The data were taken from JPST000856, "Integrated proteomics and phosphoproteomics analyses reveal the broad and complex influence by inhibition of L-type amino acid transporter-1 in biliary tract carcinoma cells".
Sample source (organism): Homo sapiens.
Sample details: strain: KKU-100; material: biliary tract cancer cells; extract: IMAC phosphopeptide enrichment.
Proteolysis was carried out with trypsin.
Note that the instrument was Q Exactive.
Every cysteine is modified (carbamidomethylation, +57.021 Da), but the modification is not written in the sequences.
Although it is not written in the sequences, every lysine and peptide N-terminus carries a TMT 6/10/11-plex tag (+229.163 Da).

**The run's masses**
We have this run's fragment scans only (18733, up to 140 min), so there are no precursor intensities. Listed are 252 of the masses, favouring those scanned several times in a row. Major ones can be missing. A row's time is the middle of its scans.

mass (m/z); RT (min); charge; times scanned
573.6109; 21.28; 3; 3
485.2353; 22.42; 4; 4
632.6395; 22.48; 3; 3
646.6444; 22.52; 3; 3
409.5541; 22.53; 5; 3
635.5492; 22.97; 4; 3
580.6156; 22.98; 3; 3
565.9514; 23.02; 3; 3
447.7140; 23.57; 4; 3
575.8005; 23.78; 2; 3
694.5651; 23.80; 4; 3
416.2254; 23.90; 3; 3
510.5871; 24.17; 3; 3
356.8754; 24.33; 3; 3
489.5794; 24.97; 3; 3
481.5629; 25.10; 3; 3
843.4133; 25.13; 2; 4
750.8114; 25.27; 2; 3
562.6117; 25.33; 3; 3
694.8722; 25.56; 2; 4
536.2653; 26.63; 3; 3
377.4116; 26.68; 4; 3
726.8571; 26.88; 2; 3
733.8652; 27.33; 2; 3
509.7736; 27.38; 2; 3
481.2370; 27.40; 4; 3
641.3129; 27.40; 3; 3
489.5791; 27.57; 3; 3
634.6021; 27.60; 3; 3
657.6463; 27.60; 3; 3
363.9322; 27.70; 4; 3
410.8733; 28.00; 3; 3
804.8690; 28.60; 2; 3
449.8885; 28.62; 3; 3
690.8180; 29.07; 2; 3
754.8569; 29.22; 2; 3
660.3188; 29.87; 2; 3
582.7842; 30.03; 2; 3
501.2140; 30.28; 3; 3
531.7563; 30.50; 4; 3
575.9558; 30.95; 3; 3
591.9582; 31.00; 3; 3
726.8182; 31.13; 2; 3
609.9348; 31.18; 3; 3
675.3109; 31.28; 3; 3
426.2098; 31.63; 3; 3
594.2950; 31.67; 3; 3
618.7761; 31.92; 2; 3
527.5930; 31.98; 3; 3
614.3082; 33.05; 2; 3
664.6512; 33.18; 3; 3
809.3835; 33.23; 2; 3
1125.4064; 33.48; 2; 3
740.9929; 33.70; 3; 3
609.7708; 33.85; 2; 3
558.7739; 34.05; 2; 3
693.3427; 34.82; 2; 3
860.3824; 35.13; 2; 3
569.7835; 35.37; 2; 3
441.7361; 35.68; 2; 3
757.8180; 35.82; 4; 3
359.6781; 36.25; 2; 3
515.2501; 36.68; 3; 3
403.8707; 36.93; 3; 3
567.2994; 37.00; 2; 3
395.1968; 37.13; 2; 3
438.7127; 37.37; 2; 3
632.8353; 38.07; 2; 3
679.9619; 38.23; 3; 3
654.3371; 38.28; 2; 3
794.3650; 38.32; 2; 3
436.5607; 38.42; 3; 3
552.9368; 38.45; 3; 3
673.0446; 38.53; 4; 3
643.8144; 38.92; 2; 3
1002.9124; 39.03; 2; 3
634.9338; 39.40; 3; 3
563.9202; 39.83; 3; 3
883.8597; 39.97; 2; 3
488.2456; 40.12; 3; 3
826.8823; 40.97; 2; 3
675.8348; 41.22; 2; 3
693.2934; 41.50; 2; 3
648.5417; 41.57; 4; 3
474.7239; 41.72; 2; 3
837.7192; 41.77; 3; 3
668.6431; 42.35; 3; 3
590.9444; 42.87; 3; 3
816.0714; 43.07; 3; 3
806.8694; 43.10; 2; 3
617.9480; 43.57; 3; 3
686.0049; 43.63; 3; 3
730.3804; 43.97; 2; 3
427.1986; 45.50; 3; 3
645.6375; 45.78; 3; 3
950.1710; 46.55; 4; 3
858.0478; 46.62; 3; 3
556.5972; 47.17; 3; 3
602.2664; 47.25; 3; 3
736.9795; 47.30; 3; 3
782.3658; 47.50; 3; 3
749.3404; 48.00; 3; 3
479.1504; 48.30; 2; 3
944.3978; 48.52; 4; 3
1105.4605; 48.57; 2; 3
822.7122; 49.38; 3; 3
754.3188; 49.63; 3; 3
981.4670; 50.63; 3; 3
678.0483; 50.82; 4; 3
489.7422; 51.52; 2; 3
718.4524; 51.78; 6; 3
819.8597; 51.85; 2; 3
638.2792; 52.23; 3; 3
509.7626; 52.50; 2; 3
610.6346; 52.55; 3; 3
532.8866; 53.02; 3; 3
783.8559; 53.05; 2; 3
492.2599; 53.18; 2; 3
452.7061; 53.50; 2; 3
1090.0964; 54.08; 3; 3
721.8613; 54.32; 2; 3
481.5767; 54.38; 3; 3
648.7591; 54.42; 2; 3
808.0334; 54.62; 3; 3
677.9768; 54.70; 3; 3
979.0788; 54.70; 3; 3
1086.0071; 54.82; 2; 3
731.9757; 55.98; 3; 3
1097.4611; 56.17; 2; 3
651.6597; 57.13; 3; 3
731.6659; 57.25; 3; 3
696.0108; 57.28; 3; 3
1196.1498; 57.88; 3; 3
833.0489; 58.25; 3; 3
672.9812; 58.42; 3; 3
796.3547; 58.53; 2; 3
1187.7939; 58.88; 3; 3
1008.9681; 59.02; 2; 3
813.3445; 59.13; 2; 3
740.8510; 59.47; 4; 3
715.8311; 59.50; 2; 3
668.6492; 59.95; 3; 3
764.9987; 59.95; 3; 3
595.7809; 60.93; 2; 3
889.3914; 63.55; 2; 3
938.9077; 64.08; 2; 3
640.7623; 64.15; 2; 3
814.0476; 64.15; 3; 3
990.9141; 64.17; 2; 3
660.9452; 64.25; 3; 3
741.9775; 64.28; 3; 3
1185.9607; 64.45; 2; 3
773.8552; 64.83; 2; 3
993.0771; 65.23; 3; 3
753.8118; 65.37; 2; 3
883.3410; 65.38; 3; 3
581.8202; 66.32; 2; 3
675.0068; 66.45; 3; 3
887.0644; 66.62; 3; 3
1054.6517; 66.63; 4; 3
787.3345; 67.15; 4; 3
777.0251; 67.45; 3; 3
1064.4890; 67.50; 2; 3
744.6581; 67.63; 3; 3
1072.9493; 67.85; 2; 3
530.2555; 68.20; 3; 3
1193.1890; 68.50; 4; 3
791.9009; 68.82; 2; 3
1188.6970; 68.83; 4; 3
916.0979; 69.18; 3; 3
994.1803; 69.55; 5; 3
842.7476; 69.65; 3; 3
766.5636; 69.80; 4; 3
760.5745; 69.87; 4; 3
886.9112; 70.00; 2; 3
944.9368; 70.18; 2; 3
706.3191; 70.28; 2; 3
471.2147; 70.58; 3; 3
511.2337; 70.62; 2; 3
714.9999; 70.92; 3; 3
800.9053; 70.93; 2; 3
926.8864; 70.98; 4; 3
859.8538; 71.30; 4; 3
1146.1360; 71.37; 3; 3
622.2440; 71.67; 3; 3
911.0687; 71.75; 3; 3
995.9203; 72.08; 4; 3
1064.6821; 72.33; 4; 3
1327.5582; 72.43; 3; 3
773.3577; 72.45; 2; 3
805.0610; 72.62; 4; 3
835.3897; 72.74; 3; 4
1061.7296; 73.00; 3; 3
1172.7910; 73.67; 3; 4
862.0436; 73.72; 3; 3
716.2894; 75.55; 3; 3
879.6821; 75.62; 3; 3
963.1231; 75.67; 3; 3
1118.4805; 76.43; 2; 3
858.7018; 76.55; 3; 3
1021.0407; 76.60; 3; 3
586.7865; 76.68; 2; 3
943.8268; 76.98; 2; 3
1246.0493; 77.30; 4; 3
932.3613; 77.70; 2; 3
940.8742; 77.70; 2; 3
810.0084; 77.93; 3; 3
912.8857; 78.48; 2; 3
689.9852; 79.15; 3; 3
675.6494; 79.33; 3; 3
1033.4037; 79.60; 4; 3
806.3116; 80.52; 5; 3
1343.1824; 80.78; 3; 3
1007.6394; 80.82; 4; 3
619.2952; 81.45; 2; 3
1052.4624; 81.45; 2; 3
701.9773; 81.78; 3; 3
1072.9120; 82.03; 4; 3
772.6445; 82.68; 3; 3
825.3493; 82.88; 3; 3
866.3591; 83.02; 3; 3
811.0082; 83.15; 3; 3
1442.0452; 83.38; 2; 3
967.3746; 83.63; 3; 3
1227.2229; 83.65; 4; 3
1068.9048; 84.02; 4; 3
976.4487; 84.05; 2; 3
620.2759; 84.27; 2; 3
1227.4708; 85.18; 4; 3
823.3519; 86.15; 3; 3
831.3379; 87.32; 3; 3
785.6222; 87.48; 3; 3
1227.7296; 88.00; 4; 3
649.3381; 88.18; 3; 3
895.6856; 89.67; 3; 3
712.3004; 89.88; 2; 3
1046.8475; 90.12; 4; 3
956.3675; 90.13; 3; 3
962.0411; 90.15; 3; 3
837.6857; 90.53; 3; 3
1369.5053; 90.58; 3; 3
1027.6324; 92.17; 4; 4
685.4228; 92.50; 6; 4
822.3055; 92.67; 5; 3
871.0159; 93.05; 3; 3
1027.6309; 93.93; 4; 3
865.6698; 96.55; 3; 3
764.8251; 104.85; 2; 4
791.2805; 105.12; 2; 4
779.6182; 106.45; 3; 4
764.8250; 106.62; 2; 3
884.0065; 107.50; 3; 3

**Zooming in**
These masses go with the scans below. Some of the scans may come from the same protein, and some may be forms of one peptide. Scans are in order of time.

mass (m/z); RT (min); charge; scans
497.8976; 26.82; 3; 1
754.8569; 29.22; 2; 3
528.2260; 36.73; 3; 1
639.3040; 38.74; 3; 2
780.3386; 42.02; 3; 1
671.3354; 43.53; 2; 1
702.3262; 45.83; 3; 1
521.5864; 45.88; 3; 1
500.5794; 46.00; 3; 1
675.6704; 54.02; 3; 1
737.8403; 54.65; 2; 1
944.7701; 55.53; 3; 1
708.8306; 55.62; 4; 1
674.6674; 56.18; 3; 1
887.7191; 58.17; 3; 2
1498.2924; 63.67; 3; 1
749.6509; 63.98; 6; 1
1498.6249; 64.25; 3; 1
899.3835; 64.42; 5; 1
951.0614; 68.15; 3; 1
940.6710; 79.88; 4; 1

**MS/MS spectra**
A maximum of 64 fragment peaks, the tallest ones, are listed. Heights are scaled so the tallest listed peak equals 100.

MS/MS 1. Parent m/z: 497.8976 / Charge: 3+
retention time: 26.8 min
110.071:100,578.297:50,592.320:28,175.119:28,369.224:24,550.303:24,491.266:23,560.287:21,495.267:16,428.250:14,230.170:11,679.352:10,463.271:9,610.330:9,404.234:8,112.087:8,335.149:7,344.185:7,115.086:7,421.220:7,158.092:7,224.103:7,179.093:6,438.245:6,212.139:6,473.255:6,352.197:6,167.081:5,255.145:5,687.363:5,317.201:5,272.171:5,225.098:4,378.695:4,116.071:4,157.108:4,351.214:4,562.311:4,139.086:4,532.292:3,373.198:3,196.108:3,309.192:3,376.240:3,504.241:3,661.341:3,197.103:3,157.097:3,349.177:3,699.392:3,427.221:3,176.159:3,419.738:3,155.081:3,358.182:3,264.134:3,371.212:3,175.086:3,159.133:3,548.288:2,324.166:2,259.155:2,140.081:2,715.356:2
Peak assignments: 175.119 [y1]; 272.171 [y2]; 369.224 [y3]; 317.201 [b1]; 404.234 [b2]; 491.266 [b3]; 578.297 [b4]; 715.356 [b5]; 358.182 [b5^2+]; 157.108 [y1-H2O]; 158.092 [y1-NH3]; 255.145 [y2-NH3]; 351.214 [y3-H2O]; 352.197 [y3-NH3]; 438.245 [y4-H3PO4]; 495.267 [y5-H3PO4]; 592.320 [y6-H3PO4]; 679.352 [y7-H3PO4]; 473.255 [b3-H2O]; 560.287 [b4-H2O]; 349.177 [b5-H2O^2+]; 376.240 [a2]; 463.271 [a3]; 550.303 [a4]; 687.363 [a5]; 155.081 [int PG]; 197.103 [int SH-CO]; 225.098 [int SH]; 110.071 [H immonium]; 112.087 [R-NH3 immonium]; 230.170 [whole tag]
Best match: SSSSHSPGS(ph)PPR
ID confidence: fairly high, 95%
Other possibilities: SSSSHS(ph)PGSPPR (very low, 5%)
From: Copper-transporting ATPase 2 (ATP7B, P35670)

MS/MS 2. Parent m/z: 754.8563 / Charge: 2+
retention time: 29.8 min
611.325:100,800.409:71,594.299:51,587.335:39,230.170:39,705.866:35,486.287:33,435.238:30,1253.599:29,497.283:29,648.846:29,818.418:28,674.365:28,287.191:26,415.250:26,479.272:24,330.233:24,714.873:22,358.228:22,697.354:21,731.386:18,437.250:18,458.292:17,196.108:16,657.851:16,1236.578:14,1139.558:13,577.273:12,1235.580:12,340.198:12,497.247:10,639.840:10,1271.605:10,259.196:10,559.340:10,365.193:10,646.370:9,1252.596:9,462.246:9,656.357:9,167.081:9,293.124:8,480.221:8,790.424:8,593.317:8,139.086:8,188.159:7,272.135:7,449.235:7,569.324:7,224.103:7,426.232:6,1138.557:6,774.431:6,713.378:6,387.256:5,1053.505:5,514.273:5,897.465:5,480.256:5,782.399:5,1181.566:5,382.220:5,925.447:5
Peak assignments: 514.273 [y5]; 611.325 [y6]; 287.191 [b1]; 358.228 [b2]; 415.250 [b3]; 486.287 [b4]; 587.335 [b5]; 674.365 [b6]; 731.386 [b7]; 272.135 [y2-NH3]; 497.247 [y5-NH3]; 594.299 [y6-NH3]; 925.447 [y10-H3PO4]; 1053.505 [y12-H3PO4]; 569.324 [b5-H2O]; 656.357 [b6-H2O]; 713.378 [b7-H2O]; 800.409 [b8-H3PO4]; 897.465 [b9-H3PO4]; 639.840 [b13-H3PO4^2+]; 259.196 [a1]; 330.233 [a2]; 387.256 [a3]; 458.292 [a4]; 559.340 [a5]; 646.370 [a6]; 705.866 [precursor-H3PO4^2+]; 382.220 [int PAGR]; 479.272 [int PPAGR]; 230.170 [whole tag]
Best match: GAGATSGS(ph)PPAGRN
ID confidence: high, 99%
Other possibilities: none
From: Methylated-DNA--protein-cysteine methyltransferase (MGMT, P16455)

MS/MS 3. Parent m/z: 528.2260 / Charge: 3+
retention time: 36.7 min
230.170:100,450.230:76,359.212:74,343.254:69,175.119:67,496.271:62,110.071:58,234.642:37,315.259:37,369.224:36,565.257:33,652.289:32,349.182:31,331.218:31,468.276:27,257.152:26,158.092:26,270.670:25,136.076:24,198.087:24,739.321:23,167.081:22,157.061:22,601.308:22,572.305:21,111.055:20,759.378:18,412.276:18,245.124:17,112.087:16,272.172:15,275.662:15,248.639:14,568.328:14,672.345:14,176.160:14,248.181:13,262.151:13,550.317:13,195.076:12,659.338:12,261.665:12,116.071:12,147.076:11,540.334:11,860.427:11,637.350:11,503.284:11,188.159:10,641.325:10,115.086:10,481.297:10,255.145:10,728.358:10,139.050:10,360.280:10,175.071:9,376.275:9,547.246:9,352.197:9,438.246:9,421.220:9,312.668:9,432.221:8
Peak assignments: 175.119 [y1]; 262.151 [y2]; 349.182 [y3]; 450.230 [y4]; 565.257 [y5]; 652.289 [y6]; 739.321 [y7]; 343.254 [b1]; 503.284 [b2]; 158.092 [y1-NH3]; 245.124 [y2-NH3]; 432.221 [y4-H2O]; 547.246 [y5-H2O]; 572.305 [b3-H3PO4]; 659.338 [b4-H3PO4]; 315.259 [a1]; 112.087 [R-NH3 immonium]; 230.170 [whole tag]
Best match: LCS(ph)SSSSDTSSR
ID confidence: medium, 70%
Other possibilities: LCSSS(ph)SSDTSSR (very low, 15%); LCSS(ph)SSSDTSSR (very low, 10%)
From: Zinc finger C3HC-type protein 1 (ZC3HC1, Q86WB0)

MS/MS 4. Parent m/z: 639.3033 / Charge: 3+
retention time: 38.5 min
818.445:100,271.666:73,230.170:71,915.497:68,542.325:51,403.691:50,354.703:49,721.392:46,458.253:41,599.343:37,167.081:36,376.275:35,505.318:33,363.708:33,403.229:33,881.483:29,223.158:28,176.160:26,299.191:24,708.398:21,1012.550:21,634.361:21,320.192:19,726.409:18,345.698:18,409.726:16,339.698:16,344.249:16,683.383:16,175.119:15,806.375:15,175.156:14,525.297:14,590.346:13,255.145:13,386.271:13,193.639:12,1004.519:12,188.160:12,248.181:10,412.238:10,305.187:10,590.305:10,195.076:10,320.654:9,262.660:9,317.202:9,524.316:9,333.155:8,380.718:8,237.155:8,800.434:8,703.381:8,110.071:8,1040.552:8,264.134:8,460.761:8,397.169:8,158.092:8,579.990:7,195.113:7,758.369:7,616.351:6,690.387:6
Peak assignments: 376.275 [y1]; 505.318 [y2]; 634.361 [y3]; 721.392 [y4]; 818.445 [y5]; 409.726 [y5^2+]; 915.497 [y6]; 458.253 [y6^2+]; 1012.550 [y7]; 386.271 [b1]; 193.639 [b1^2+]; 237.155 [b2^2+]; 320.654 [b3^2+]; 616.351 [y3-H2O]; 703.381 [y4-H2O]; 800.434 [y5-H2O]; 542.325 [b3-H3PO4]; 271.666 [b3-H3PO4^2+]; 320.192 [b4-H3PO4^2+]; 806.375 [b5-H3PO4]; 403.691 [b5-H3PO4^2+]; 195.113 [int PP]; 230.170 [whole tag]
Best match: RSS(ph)PS(ph)PPPSEEK
ID confidence: fairly high, 95%
Other possibilities: none
From: Sorting nexin-11 (SNX11, Q9Y5W9)

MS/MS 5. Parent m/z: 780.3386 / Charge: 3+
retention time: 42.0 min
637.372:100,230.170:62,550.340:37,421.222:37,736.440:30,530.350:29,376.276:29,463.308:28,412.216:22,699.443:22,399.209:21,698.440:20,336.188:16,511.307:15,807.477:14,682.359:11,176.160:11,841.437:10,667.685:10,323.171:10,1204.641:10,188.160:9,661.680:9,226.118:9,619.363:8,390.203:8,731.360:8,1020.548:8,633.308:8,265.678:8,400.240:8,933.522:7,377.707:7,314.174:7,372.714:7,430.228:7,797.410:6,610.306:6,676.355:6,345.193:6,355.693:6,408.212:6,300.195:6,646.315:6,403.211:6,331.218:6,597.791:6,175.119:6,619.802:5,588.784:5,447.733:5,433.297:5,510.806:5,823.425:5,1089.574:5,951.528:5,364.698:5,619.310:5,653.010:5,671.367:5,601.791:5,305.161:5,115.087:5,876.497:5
Peak assignments: 376.276 [y1]; 463.308 [y2]; 550.340 [y3]; 637.372 [y4]; 736.440 [y5]; 807.477 [y6]; 331.218 [b1]; 619.363 [y4-H2O]; 876.497 [y7-H3PO4]; 933.522 [y8-H3PO4]; 1020.548 [y9-H3PO4]; 1204.641 [y11-H3PO4]; 400.240 [b2-H3PO4]; 671.367 [b4-H3PO4]; 336.188 [b4-H3PO4^2+]; 230.170 [whole tag]
Best match: TS(ph)RDTS(ph)PSSGS(ph)AVSSSK
ID confidence: very low, 20%
Other possibilities: TS(ph)RDTSPS(ph)SGS(ph)AVSSSK (very low, 15%); TS(ph)RDTS(ph)PSS(ph)GSAVSSSK (very low, 15%); TS(ph)RDTSPS(ph)S(ph)GSAVSSSK (very low, 10%)
From: Periphilin-1 (PPHLN1, Q8NEY8), if the peptide is right

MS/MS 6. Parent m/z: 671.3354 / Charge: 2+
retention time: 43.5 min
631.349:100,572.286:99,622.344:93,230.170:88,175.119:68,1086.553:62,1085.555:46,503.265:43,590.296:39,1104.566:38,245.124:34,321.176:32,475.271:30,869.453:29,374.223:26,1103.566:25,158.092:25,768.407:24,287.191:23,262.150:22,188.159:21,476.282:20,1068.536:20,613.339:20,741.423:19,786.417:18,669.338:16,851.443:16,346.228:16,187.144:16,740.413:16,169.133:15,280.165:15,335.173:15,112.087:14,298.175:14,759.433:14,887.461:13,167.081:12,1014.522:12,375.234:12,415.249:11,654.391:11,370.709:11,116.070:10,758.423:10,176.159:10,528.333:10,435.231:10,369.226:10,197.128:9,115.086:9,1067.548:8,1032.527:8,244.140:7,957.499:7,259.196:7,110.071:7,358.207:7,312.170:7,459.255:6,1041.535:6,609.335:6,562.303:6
Peak assignments: 175.119 [y1]; 262.150 [y2]; 375.234 [y3]; 476.282 [y4]; 287.191 [b1]; 374.223 [b2]; 503.265 [b3]; 158.092 [y1-NH3]; 244.140 [y2-H2O]; 245.124 [y2-NH3]; 358.207 [y3-NH3]; 459.255 [y4-NH3]; 654.391 [y6-H2O]; 741.423 [y7-H3PO4]; 957.499 [y9-H3PO4]; 572.286 [b4-H3PO4]; 669.338 [b5-H3PO4]; 768.407 [b6-H3PO4]; 869.453 [b7-H3PO4]; 259.196 [a1]; 346.228 [a2]; 475.271 [a3]; 622.344 [precursor-H3PO4^2+]; 169.133 [int PV-CO]; 197.128 [int PV]; 280.165 [int PVT-H2O]; 298.175 [int PVT]; 112.087 [R-NH3 immonium]; 230.170 [whole tag]
Best match: GSES(ph)PVTISR
ID confidence: fairly high, 90%
Other possibilities: GSESPVT(ph)ISR (very low, 5%)
From: Isoform alpha of Phosphatidylinositol 3,4,5-trisphosphate 3-phosphatase and dual-specificity protein phosphatase PTEN (PTEN, P60484-2)

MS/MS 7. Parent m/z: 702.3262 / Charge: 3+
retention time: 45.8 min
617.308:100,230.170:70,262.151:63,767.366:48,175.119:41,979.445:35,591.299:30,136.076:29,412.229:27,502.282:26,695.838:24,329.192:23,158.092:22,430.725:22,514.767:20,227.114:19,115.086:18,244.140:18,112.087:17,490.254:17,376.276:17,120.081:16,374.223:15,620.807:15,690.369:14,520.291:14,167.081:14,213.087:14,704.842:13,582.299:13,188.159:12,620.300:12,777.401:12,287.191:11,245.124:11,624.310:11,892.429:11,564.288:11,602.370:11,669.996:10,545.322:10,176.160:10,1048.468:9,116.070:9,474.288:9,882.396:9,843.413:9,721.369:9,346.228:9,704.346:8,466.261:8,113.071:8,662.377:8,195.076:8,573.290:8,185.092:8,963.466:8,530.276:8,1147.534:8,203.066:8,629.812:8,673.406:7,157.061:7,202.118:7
Peak assignments: 175.119 [y1]; 262.151 [y2]; 620.300 [y5]; 767.366 [y6]; 882.396 [y7]; 979.445 [y8]; 287.191 [b1]; 374.223 [b2]; 502.282 [b3]; 617.308 [b4]; 158.092 [y1-NH3]; 244.140 [y2-H2O]; 245.124 [y2-NH3]; 1048.468 [y9-H2O]; 1147.534 [y10-H2O]; 695.838 [y12-H3PO4^2+]; 514.767 [b8-H3PO4^2+]; 620.807 [b10-H3PO4^2+]; 346.228 [a2]; 474.288 [a3]; 167.081 [int SP-H2O]; 185.092 [int SP]; 213.087 [int PD]; 112.087 [R-NH3 immonium]; 120.081 [F immonium]; 230.170 [whole tag]
Best match: GSQN(deam)S(ph)RVSPDFTQESR
ID confidence: fairly high, 90%
Other possibilities: none
From: Methylcytosine dioxygenase TET2 (TET2, Q6N021)

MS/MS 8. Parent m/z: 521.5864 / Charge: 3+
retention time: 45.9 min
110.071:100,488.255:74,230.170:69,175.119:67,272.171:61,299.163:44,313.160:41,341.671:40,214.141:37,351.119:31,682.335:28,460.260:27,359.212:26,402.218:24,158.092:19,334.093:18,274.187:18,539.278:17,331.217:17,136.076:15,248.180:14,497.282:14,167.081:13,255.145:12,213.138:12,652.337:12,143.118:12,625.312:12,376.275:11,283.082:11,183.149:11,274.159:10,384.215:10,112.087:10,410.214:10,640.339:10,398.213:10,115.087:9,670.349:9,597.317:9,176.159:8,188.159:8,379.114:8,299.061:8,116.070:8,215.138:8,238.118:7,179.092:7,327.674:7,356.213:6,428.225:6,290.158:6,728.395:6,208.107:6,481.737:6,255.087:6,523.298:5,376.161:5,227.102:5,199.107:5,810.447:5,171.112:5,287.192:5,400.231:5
Peak assignments: 175.119 [y1]; 272.171 [y2]; 359.212 [b1]; 488.255 [b2]; 625.312 [b3]; 313.160 [b3^2+]; 682.335 [b4]; 341.671 [b4^2+]; 398.213 [b5^2+]; 158.092 [y1-NH3]; 255.145 [y2-NH3]; 428.225 [y4-H3PO4]; 670.349 [y6-H3PO4]; 331.217 [a1]; 460.260 [a2]; 597.317 [a3]; 143.118 [int GI-CO]; 171.112 [int GI]; 110.071 [H immonium]; 112.087 [R-NH3 immonium]; 230.170 [whole tag]
Best match: EEHGIELSS(ph)PR
ID confidence: medium, 80%
Other possibilities: EEHGIELS(ph)SPR (very low, 20%)
From: Chromodomain-helicase-DNA-binding protein 2 (CHD2, O14647)

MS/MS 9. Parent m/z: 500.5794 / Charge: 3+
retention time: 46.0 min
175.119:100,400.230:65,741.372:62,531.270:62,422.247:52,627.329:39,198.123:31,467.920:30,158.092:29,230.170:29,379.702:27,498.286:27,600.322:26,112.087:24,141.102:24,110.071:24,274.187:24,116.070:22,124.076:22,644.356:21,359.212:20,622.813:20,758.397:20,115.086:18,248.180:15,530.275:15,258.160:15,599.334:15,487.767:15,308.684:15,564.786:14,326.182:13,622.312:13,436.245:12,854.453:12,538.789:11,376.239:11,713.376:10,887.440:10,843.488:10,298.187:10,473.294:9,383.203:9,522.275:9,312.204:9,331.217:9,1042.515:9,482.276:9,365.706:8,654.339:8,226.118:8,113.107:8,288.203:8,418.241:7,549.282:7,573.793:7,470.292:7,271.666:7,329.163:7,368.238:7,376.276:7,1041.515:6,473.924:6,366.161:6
Peak assignments: 175.119 [y1]; 274.187 [y2]; 359.212 [b1]; 258.160 [b2^2+]; 644.356 [b3]; 758.397 [b4]; 379.702 [b4^2+]; 436.245 [b5^2+]; 530.275 [b7^2+]; 158.092 [y1-NH3]; 400.230 [y4-H3PO4]; 531.270 [y5-H3PO4]; 887.440 [y8-H3PO4]; 522.275 [y9-H3PO4^2+]; 498.286 [b2-NH3]; 627.329 [b3-NH3]; 741.372 [b4-NH3]; 854.453 [b5-NH3]; 1042.515 [b7-NH3]; 564.786 [b8-H3PO4^2+]; 331.217 [a1]; 467.920 [precursor-H3PO4^3+]; 112.087 [R-NH3 immonium]; 230.170 [whole tag]
Best match: ERENLMGS(ph)VR
ID confidence: high, 99%
Other possibilities: none
From: Golgi SNAP receptor complex member 1 (GOSR1, O95249)

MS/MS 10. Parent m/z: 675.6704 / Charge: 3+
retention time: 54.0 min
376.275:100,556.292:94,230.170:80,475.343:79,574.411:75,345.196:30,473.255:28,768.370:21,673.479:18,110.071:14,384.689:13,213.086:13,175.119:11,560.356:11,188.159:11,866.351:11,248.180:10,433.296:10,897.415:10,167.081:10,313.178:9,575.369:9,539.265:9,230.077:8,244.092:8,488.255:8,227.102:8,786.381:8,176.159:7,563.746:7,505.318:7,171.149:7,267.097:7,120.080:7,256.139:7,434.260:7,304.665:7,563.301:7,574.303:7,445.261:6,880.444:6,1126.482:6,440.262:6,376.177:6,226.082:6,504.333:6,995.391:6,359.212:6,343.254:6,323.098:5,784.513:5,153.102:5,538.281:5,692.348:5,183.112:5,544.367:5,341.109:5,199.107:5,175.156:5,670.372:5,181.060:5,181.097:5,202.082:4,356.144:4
Peak assignments: 376.275 [y1]; 475.343 [y2]; 574.411 [y3]; 673.479 [y4]; 345.196 [b1]; 473.255 [b2]; 866.351 [b5]; 995.391 [b6]; 784.513 [y5-NH3]; 556.292 [b3-H3PO4]; 768.370 [b5-H3PO4]; 897.415 [b6-H3PO4]; 1126.482 [b8-H3PO4]; 445.261 [a2]; 202.082 [int ND-CO]; 213.086 [int PD]; 226.082 [int EN-H2O]; 230.077 [int ND]; 244.092 [int EN]; 230.170 [whole tag]
Best match: DQT(ph)PDENDQVVVK
ID confidence: high, 99%
Other possibilities: none
From: Insulin-like growth factor 2 mRNA-binding protein 3 (IGF2BP3, O00425)

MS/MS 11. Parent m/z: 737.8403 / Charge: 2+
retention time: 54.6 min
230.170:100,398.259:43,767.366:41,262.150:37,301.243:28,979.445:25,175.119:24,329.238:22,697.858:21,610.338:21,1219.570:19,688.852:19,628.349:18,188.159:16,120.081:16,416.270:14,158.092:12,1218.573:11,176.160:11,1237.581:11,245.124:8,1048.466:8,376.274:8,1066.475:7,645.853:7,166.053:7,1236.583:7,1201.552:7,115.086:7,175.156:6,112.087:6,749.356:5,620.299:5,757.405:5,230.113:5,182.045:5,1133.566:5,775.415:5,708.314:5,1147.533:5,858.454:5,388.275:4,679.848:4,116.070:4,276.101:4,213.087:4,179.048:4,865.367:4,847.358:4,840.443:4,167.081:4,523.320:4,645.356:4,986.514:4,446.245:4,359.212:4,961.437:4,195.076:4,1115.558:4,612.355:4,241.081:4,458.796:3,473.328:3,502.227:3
Relative to scan 7, this peptide measures about 630.29 Da lighter. Shared peaks include scan 7's y1, y2, y5, y6 and y8.
Peak assignments: 175.119 [y1]; 262.150 [y2]; 620.299 [y5]; 767.366 [y6]; 979.445 [y8]; 329.238 [b1]; 708.314 [b4]; 158.092 [y1-NH3]; 245.124 [y2-NH3]; 502.227 [y4-NH3]; 749.356 [y6-H2O]; 865.367 [y7-NH3]; 961.437 [y8-H2O]; 1048.466 [y9-H3PO4]; 398.259 [b2-H3PO4]; 610.338 [b4-H3PO4]; 757.405 [b5-H3PO4]; 858.454 [b6-H3PO4]; 986.514 [b7-H3PO4]; 1066.475 [b7-H2O]; 1115.558 [b8-H3PO4]; 301.243 [a1]; 688.852 [precursor-H3PO4^2+]; 213.087 [int PD]; 230.113 [int TQ]; 112.087 [R-NH3 immonium]; 120.081 [F immonium]; 230.170 [whole tag]
Best match: VS(ph)PDFTQESR
ID confidence: high, 99%
Other possibilities: none
From: Methylcytosine dioxygenase TET2 (TET2, Q6N021)

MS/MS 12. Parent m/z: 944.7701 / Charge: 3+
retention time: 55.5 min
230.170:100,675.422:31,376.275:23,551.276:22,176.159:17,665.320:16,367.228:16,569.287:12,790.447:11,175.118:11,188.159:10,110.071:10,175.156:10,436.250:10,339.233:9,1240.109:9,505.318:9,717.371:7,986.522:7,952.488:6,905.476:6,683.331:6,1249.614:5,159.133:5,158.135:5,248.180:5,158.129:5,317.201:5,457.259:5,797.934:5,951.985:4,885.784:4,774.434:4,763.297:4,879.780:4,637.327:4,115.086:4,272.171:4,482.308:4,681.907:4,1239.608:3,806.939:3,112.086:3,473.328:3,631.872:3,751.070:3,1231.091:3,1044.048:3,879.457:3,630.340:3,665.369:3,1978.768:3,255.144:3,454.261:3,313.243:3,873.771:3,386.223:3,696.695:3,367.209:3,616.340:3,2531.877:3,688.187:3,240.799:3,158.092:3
Peak assignments: 376.275 [y1]; 505.318 [y2]; 675.422 [y4]; 790.447 [y5]; 905.476 [y6]; 631.872 [y7^2+]; 774.434 [y10^2+]; 367.228 [b1]; 763.297 [b4]; 986.522 [y14-H3PO4^2+]; 436.250 [b2-H3PO4]; 551.276 [b3-H3PO4]; 665.320 [b4-H3PO4]; 339.233 [a1]; 110.071 [H immonium]; 230.170 [whole tag]
Best match: HS(ph)DNPS(ph)EEGEVKDDGLEK
ID confidence: high, 99%
Other possibilities: none
From: Chromodomain-helicase-DNA-binding protein 2 (CHD2, O14647)

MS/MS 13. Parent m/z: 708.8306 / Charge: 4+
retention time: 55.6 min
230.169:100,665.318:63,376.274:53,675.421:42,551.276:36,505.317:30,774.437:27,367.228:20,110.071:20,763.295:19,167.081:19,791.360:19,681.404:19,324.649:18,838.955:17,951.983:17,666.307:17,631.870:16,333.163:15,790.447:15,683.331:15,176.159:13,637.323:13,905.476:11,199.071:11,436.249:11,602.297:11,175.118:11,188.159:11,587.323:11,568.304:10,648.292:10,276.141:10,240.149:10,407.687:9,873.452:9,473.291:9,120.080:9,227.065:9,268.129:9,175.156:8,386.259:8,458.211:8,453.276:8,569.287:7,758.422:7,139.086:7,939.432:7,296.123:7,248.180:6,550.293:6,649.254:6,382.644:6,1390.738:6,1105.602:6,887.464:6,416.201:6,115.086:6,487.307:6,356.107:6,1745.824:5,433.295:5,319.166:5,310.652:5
Same neutral mass as scan 12, in a different charge state and at about the same time. The peaks in common include that scan's b4, y1, y2, y4, y5, y6, y7^2+ and y10^2+.
Peak assignments: 376.274 [y1]; 505.317 [y2]; 675.421 [y4]; 790.447 [y5]; 905.476 [y6]; 631.870 [y7^2+]; 681.404 [y8^2+]; 774.437 [y10^2+]; 838.955 [y11^2+]; 367.228 [b1]; 649.254 [b3]; 763.295 [b4]; 487.307 [y2-H2O]; 887.464 [y6-H2O]; 436.249 [b2-H3PO4]; 551.276 [b3-H3PO4]; 276.141 [b3-H3PO4^2+]; 665.318 [b4-H3PO4]; 333.163 [b4-H3PO4^2+]; 473.291 [int KD]; 110.071 [H immonium]; 230.169 [whole tag]
Best match: HS(ph)DNPS(ph)EEGEVKDDGLEK
ID confidence: high, 99%
Other possibilities: none
From: Chromodomain-helicase-DNA-binding protein 2 (CHD2, O14647)

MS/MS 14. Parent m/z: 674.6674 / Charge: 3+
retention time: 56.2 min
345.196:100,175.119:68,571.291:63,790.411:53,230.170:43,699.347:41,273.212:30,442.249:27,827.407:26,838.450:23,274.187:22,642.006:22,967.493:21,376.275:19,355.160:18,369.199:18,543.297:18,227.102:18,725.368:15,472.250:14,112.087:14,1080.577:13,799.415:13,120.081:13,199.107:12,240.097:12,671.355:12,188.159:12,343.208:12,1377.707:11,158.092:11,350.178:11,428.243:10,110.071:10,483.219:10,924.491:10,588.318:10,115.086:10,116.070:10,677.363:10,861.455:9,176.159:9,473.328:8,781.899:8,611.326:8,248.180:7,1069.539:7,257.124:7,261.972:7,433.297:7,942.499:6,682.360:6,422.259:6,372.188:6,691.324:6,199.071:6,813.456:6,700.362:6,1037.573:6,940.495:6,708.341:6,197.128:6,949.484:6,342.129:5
Peak assignments: 175.119 [y1]; 274.187 [y2]; 345.196 [b1]; 442.249 [b2]; 571.291 [b3]; 699.347 [b4]; 827.407 [b5]; 940.495 [b6]; 1069.539 [b7]; 158.092 [y1-NH3]; 343.208 [y3-H3PO4]; 472.250 [y4-H3PO4]; 428.243 [y7-H3PO4^2+]; 677.363 [y11-H3PO4^2+]; 790.411 [y13-H3PO4^2+]; 543.297 [a3]; 671.355 [a4]; 799.415 [a5]; 642.006 [precursor-H3PO4^3+]; 199.107 [int PE-CO]; 227.102 [int PE]; 257.124 [int QQ]; 355.160 [int PEQ]; 483.219 [int PEQQ]; 112.087 [R-NH3 immonium]; 230.170 [whole tag]
Best match: DPEQQLELNRES(ph)VR
ID confidence: high, 99%
Other possibilities: none
From: Protein TMEPAI (PMEPA1, Q969W9)

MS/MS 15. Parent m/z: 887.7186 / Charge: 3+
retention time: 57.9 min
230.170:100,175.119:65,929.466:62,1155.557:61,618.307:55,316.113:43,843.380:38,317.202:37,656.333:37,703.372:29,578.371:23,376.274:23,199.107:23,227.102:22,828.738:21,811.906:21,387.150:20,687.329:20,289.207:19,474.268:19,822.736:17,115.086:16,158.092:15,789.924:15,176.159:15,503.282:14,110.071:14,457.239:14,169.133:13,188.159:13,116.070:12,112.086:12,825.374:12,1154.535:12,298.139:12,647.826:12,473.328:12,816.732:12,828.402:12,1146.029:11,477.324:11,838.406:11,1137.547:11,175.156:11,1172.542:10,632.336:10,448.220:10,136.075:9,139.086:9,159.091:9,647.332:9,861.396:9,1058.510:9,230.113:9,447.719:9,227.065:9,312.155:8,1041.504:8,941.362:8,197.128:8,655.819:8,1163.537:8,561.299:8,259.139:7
Peak assignments: 175.119 [y1]; 474.268 [y4]; 561.299 [y5]; 632.336 [y6]; 703.372 [y7]; 929.466 [y9]; 1058.510 [y10]; 1155.557 [y11]; 656.333 [y12^2+]; 811.906 [y15^2+]; 317.202 [b1]; 503.282 [b2]; 618.307 [b3]; 158.092 [y1-NH3]; 259.139 [y2-NH3]; 457.239 [y4-NH3]; 1137.547 [y11-H2O]; 647.332 [y12-H2O^2+]; 647.826 [y12-NH3^2+]; 687.329 [b4-H3PO4]; 941.362 [b6-H3PO4]; 289.207 [a1]; 169.133 [int PV-CO]; 197.128 [int PV]; 199.107 [int PT]; 227.102 [int PE]; 230.113 [int AAS]; 298.139 [int PEA]; 312.155 [int PVD]; 112.086 [R-NH3 immonium]; 159.091 [W immonium]; 230.170 [whole tag]
Best match: SWDS(ph)SS(ph)PVDRPEPEAASPTTR
ID confidence: low, 50%
Other possibilities: SWDSS(ph)S(ph)PVDRPEPEAASPTTR (very low, 30%); SWDS(ph)S(ph)SPVDRPEPEAASPTTR (very low, 15%)
From: Zinc finger C3HC-type protein 1 (ZC3HC1, Q86WB0)

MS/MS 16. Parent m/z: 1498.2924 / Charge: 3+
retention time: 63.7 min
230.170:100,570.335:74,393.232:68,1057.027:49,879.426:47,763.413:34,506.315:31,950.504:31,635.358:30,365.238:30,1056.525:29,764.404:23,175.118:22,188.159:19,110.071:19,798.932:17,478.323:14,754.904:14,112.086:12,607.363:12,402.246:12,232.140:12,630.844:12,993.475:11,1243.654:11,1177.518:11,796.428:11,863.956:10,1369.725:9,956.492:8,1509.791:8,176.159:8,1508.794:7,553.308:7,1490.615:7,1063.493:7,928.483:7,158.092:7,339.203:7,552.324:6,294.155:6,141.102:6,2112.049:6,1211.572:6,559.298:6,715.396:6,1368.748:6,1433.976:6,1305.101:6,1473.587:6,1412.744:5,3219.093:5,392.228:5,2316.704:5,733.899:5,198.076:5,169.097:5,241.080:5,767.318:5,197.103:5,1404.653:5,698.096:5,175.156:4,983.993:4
Peak assignments: 175.118 [y1]; 232.140 [y2]; 402.246 [y4]; 570.335 [y6]; 796.428 [y8]; 950.504 [y10]; 630.844 [y13^2+]; 763.413 [y16^2+]; 798.932 [y17^2+]; 2112.049 [y22]; 1056.525 [y22^2+]; 393.232 [b1]; 506.315 [b2]; 635.358 [b3]; 764.404 [b4]; 879.426 [b5]; 993.475 [b6]; 158.092 [y1-NH3]; 553.308 [y6-NH3]; 1243.654 [y13-NH3]; 1508.794 [y16-NH3]; 754.904 [y16-NH3^2+]; 1177.518 [b8-H3PO4]; 365.238 [a1]; 478.323 [a2]; 607.363 [a3]; 141.102 [int AP-CO]; 169.097 [int AP]; 339.203 [int PAGL]; 110.071 [H immonium]; 112.086 [R-NH3 immonium]; 230.170 [whole tag]; 1057.027 [y22^2+ 13C]; 1509.791 [y16-NH3 13C]
Best match: YLEEDNS(ph)DES(ph)DAEGEHGDGAEEEAPPAGPRPGPEPAGLGR
ID confidence: fairly high, 90%
Other possibilities: none
From: Protein unc-93 homolog B1 (UNC93B1, Q9H1C4)

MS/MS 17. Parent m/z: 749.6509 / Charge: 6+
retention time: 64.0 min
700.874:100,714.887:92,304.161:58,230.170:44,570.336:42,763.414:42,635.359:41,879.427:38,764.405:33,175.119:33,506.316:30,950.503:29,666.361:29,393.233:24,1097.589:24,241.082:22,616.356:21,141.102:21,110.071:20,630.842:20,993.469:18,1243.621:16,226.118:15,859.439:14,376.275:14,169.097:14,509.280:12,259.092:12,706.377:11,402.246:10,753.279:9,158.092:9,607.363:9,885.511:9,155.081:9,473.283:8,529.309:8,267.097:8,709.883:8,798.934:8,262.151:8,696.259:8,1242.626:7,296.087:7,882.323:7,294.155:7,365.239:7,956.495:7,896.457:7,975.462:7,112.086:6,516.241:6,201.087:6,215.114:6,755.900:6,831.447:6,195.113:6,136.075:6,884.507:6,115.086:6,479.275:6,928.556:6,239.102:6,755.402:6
Same neutral mass as scan 16, in a different charge state and at about the same time. Recurring here: that scan's b6, y1, y4, y6, y10, y13^2+, y16^2+ and y17^2+.
Peak assignments: 175.119 [y1]; 402.246 [y4]; 473.283 [y5]; 570.336 [y6]; 950.503 [y10]; 630.842 [y13^2+]; 666.361 [y14^2+]; 714.887 [y15^2+]; 763.414 [y16^2+]; 509.280 [y16^3+]; 798.934 [y17^2+]; 393.233 [b1]; 506.316 [b2]; 635.359 [b3]; 764.405 [b4]; 879.427 [b5]; 993.469 [b6]; 158.092 [y1-NH3]; 215.114 [y2-NH3]; 706.377 [y15-NH3^2+]; 975.462 [b6-H2O]; 365.239 [a1]; 607.363 [a3]; 141.102 [int AP-CO]; 155.081 [int GP]; 169.097 [int AP]; 195.113 [int PP]; 201.087 [int AE]; 226.118 [int PAG]; 241.082 [int EE-H2O]; 259.092 [int EE]; 479.275 [int PAGPR]; 110.071 [H immonium]; 112.086 [R-NH3 immonium]; 136.075 [Y immonium]; 230.170 [whole tag]
Best match: YLEEDNS(ph)DES(ph)DAEGEHGDGAEEEAPPAGPRPGPEPAGLGR
ID confidence: fairly high, 90%
Other possibilities: none
From: Protein unc-93 homolog B1 (UNC93B1, Q9H1C4)

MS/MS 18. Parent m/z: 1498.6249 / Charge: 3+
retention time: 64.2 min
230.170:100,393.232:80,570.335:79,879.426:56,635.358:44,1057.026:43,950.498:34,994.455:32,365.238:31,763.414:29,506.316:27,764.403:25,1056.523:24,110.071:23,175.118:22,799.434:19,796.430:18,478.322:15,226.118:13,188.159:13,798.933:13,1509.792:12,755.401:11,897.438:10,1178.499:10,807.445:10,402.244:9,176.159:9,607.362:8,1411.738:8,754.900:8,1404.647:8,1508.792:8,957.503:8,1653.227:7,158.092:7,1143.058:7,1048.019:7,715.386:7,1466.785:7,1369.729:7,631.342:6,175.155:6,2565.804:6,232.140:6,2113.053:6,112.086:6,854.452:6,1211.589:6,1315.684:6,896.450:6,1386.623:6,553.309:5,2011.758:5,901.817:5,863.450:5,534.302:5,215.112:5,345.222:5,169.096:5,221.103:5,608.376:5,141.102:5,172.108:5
Compared with scan 17, this peptide measures about 0.99 Da heavier. The peaks in common include that scan's b4, b5, y1, y4, y6, y10, y16^2+ and y17^2+. Shifted by that mass: that scan's b6 to 994.455.
Peak assignments: 175.118 [y1]; 232.140 [y2]; 345.222 [y3]; 402.244 [y4]; 570.335 [y6]; 796.430 [y8]; 950.498 [y10]; 763.414 [y16^2+]; 798.933 [y17^2+]; 863.450 [y18^2+]; 1056.523 [y22^2+]; 393.232 [b1]; 506.316 [b2]; 635.358 [b3]; 764.403 [b4]; 879.426 [b5]; 994.455 [b6]; 158.092 [y1-NH3]; 215.112 [y2-NH3]; 553.309 [y6-NH3]; 1411.738 [y15-NH3]; 1508.792 [y16-NH3]; 754.900 [y16-NH3^2+]; 854.452 [y18-H2O^2+]; 1048.019 [y22-NH3^2+]; 1178.499 [b8-H3PO4]; 365.238 [a1]; 478.322 [a2]; 607.362 [a3]; 141.102 [int AP-CO]; 169.096 [int AP]; 226.118 [int PAG]; 110.071 [H immonium]; 112.086 [R-NH3 immonium]; 230.170 [whole tag]; 755.401 [y16-NH3^2+ 13C]; 799.434 [y17^2+ 13C]; 1057.026 [y22^2+ 13C]; 1509.792 [y16-NH3 13C]
Best match: YLEEDN(deam)S(ph)DES(ph)DAEGEHGDGAEEEAPPAGPRPGPEPAGLGR
ID confidence: fairly high, 90%
Other possibilities: none
From: Protein unc-93 homolog B1 (UNC93B1, Q9H1C4)

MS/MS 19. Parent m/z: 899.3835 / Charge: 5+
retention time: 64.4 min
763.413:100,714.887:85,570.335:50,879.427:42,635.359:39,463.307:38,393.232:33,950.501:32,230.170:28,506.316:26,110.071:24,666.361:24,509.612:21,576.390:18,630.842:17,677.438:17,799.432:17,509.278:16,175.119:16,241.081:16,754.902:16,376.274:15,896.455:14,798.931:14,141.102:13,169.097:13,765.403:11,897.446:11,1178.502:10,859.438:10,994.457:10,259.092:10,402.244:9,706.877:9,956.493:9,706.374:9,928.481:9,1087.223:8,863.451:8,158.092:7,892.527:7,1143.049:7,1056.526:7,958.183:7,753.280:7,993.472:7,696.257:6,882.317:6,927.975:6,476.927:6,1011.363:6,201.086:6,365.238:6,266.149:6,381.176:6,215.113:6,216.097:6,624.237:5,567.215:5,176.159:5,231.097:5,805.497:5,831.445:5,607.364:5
Same neutral mass as scan 17, in a different charge state and at about the same time. Shared peaks include that scan's y6, y10, y13^2+, y14^2+, y15^2+, y16^2+, y16^3+ and y17^2+.
Peak assignments: 175.119 [y1]; 402.244 [y4]; 570.335 [y6]; 950.501 [y10]; 630.842 [y13^2+]; 666.361 [y14^2+]; 714.887 [y15^2+]; 476.927 [y15^3+]; 763.413 [y16^2+]; 509.278 [y16^3+]; 798.931 [y17^2+]; 863.451 [y18^2+]; 927.975 [y19^2+]; 1056.526 [y22^2+]; 393.232 [b1]; 506.316 [b2]; 635.359 [b3]; 879.427 [b5]; 993.472 [b6]; 158.092 [y1-NH3]; 215.113 [y2-NH3]; 706.374 [y15-NH3^2+]; 754.902 [y16-NH3^2+]; 365.238 [a1]; 607.364 [a3]; 141.102 [int AP-CO]; 169.097 [int AP]; 201.086 [int AE]; 231.097 [int EE-CO]; 241.081 [int EE-H2O]; 259.092 [int EE]; 266.149 [int APP]; 381.176 [int PGPE]; 110.071 [H immonium]; 230.170 [whole tag]; 509.612 [y16^3+ 13C]; 706.877 [y15-NH3^2+ 13C]; 799.432 [y17^2+ 13C]; 928.481 [y19^2+ 13C]
Best match: YLEEDNS(ph)DES(ph)DAEGEHGDGAEEEAPPAGPRPGPEPAGLGR
ID confidence: fairly high, 90%
Other possibilities: none
From: Protein unc-93 homolog B1 (UNC93B1, Q9H1C4)

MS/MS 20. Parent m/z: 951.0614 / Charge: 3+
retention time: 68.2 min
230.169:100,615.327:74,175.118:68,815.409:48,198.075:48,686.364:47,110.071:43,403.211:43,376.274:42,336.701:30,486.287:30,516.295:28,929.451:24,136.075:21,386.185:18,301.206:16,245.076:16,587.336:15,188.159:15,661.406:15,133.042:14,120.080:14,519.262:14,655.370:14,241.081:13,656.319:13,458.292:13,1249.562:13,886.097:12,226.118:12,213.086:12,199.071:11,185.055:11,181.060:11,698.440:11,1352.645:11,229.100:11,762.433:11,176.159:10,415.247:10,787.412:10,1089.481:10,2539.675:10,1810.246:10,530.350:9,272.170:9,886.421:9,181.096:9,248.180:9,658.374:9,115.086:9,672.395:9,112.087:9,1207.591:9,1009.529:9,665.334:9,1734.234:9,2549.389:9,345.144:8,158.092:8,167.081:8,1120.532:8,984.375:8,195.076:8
Peak assignments: no assignments
Best match: no reliable match

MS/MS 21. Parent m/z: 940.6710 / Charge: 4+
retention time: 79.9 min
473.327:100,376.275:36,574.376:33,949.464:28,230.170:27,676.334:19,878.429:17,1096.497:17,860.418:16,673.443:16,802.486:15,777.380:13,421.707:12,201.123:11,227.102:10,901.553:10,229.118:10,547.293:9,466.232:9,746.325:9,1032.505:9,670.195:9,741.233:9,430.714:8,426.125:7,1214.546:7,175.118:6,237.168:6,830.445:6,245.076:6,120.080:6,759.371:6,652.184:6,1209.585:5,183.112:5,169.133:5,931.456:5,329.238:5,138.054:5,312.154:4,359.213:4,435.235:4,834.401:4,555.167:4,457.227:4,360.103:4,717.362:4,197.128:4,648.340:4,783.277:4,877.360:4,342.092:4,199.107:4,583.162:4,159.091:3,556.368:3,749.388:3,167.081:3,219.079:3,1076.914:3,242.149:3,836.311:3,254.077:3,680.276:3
Peak assignments: 376.275 [y1]; 473.327 [y2]; 237.168 [y2^2+]; 574.376 [y3]; 673.443 [y4]; 802.486 [y5]; 901.553 [y6]; 359.213 [b1]; 547.293 [b3]; 676.334 [b4]; 777.380 [b5]; 878.429 [b6]; 949.464 [b7]; 1096.497 [b8]; 1209.585 [b9]; 556.368 [y3-H2O]; 759.371 [b5-H2O]; 860.418 [b6-H2O]; 931.456 [b7-H2O]; 1032.505 [b8-CH4SO]; 648.340 [a4]; 749.388 [a5]; 183.112 [int VT-H2O]; 199.107 [int TP]; 201.123 [int VT]; 219.079 [int AM(ox)]; 229.118 [int DI]; 242.149 [int LQ]; 245.076 [int DE]; 342.092 [int DED-H2O]; 360.103 [int DED]; 230.170 [whole tag]
Best match: ETSETTAM(ox)LQDEDIS(ph)S(ph)DGDEDAIVEVTPK
ID confidence: fairly high, 90%
Other possibilities: none
From: Solute carrier family 41 member 2 (SLC41A2, Q96JW4)

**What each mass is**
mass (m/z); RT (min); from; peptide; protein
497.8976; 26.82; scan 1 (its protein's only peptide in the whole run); SSSSHSPGS(ph)PPR (site uncertain); ATP7B (rests on one peptide)
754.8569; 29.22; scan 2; GAGATSGS(ph)PPAGRN; MGMT
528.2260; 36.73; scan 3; LCS(ph)SSSSDTSSR (site uncertain); ZC3HC1
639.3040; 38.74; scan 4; RSS(ph)PS(ph)PPPSEEK; SNX11
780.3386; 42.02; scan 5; TS(ph)RDTS(ph)PSSGS(ph)AVSSSK (only a guess); PPHLN1, if the peptide is right
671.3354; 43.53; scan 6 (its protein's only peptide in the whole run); GSES(ph)PVTISR (site uncertain); PTEN (rests on one peptide)
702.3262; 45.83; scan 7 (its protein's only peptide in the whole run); GSQN(deam)S(ph)RVSPDFTQESR; TET2 (rests on one peptide)
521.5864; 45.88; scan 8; EEHGIELSS(ph)PR (site uncertain); CHD2
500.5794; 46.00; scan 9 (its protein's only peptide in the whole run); ERENLMGS(ph)VR; GOSR1 (rests on one peptide)
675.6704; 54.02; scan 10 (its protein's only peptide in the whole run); DQT(ph)PDENDQVVVK; IGF2BP3 (rests on one peptide)
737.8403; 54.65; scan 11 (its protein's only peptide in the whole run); VS(ph)PDFTQESR; TET2 (rests on one peptide)
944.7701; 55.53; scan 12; HS(ph)DNPS(ph)EEGEVKDDGLEK; CHD2
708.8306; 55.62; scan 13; HS(ph)DNPS(ph)EEGEVKDDGLEK; CHD2
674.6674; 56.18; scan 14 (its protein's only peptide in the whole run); DPEQQLELNRES(ph)VR; PMEPA1 (rests on one peptide)
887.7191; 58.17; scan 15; SWDS(ph)SS(ph)PVDRPEPEAASPTTR (site uncertain); ZC3HC1
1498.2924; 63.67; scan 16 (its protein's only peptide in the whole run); YLEEDNS(ph)DES(ph)DAEGEHGDGAEEEAPPAGPRPGPEPAGLGR; UNC93B1 (rests on one peptide)
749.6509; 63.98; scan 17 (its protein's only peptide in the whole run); YLEEDNS(ph)DES(ph)DAEGEHGDGAEEEAPPAGPRPGPEPAGLGR; UNC93B1 (rests on one peptide)
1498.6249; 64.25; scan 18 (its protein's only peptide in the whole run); YLEEDN(deam)S(ph)DES(ph)DAEGEHGDGAEEEAPPAGPRPGPEPAGLGR; UNC93B1 (rests on one peptide)
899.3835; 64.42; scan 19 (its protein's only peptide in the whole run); YLEEDNS(ph)DES(ph)DAEGEHGDGAEEEAPPAGPRPGPEPAGLGR; UNC93B1 (rests on one peptide)
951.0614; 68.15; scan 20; unlabelled; -
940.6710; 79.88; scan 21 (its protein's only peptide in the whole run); ETSETTAM(ox)LQDEDIS(ph)S(ph)DGDEDAIVEVTPK; SLC41A2 (rests on one peptide)

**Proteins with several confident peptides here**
- Scans 3 and 15: 2 peptides of Zinc finger C3HC-type protein 1 (ZC3HC1, Q86WB0). These scans cover residues 354-374 and 405-416 of its 502 residues.
- Scans 7 and 11: 2 peptides of Methylcytosine dioxygenase TET2 (TET2, Q6N021). These scans cover residues 68-83 of its 2002 residues.
- Scans 8, 12 and 13: 2 peptides of Chromodomain-helicase-DNA-binding protein 2 (CHD2, O14647). These scans cover residues 1357-1385 of its 1828 residues.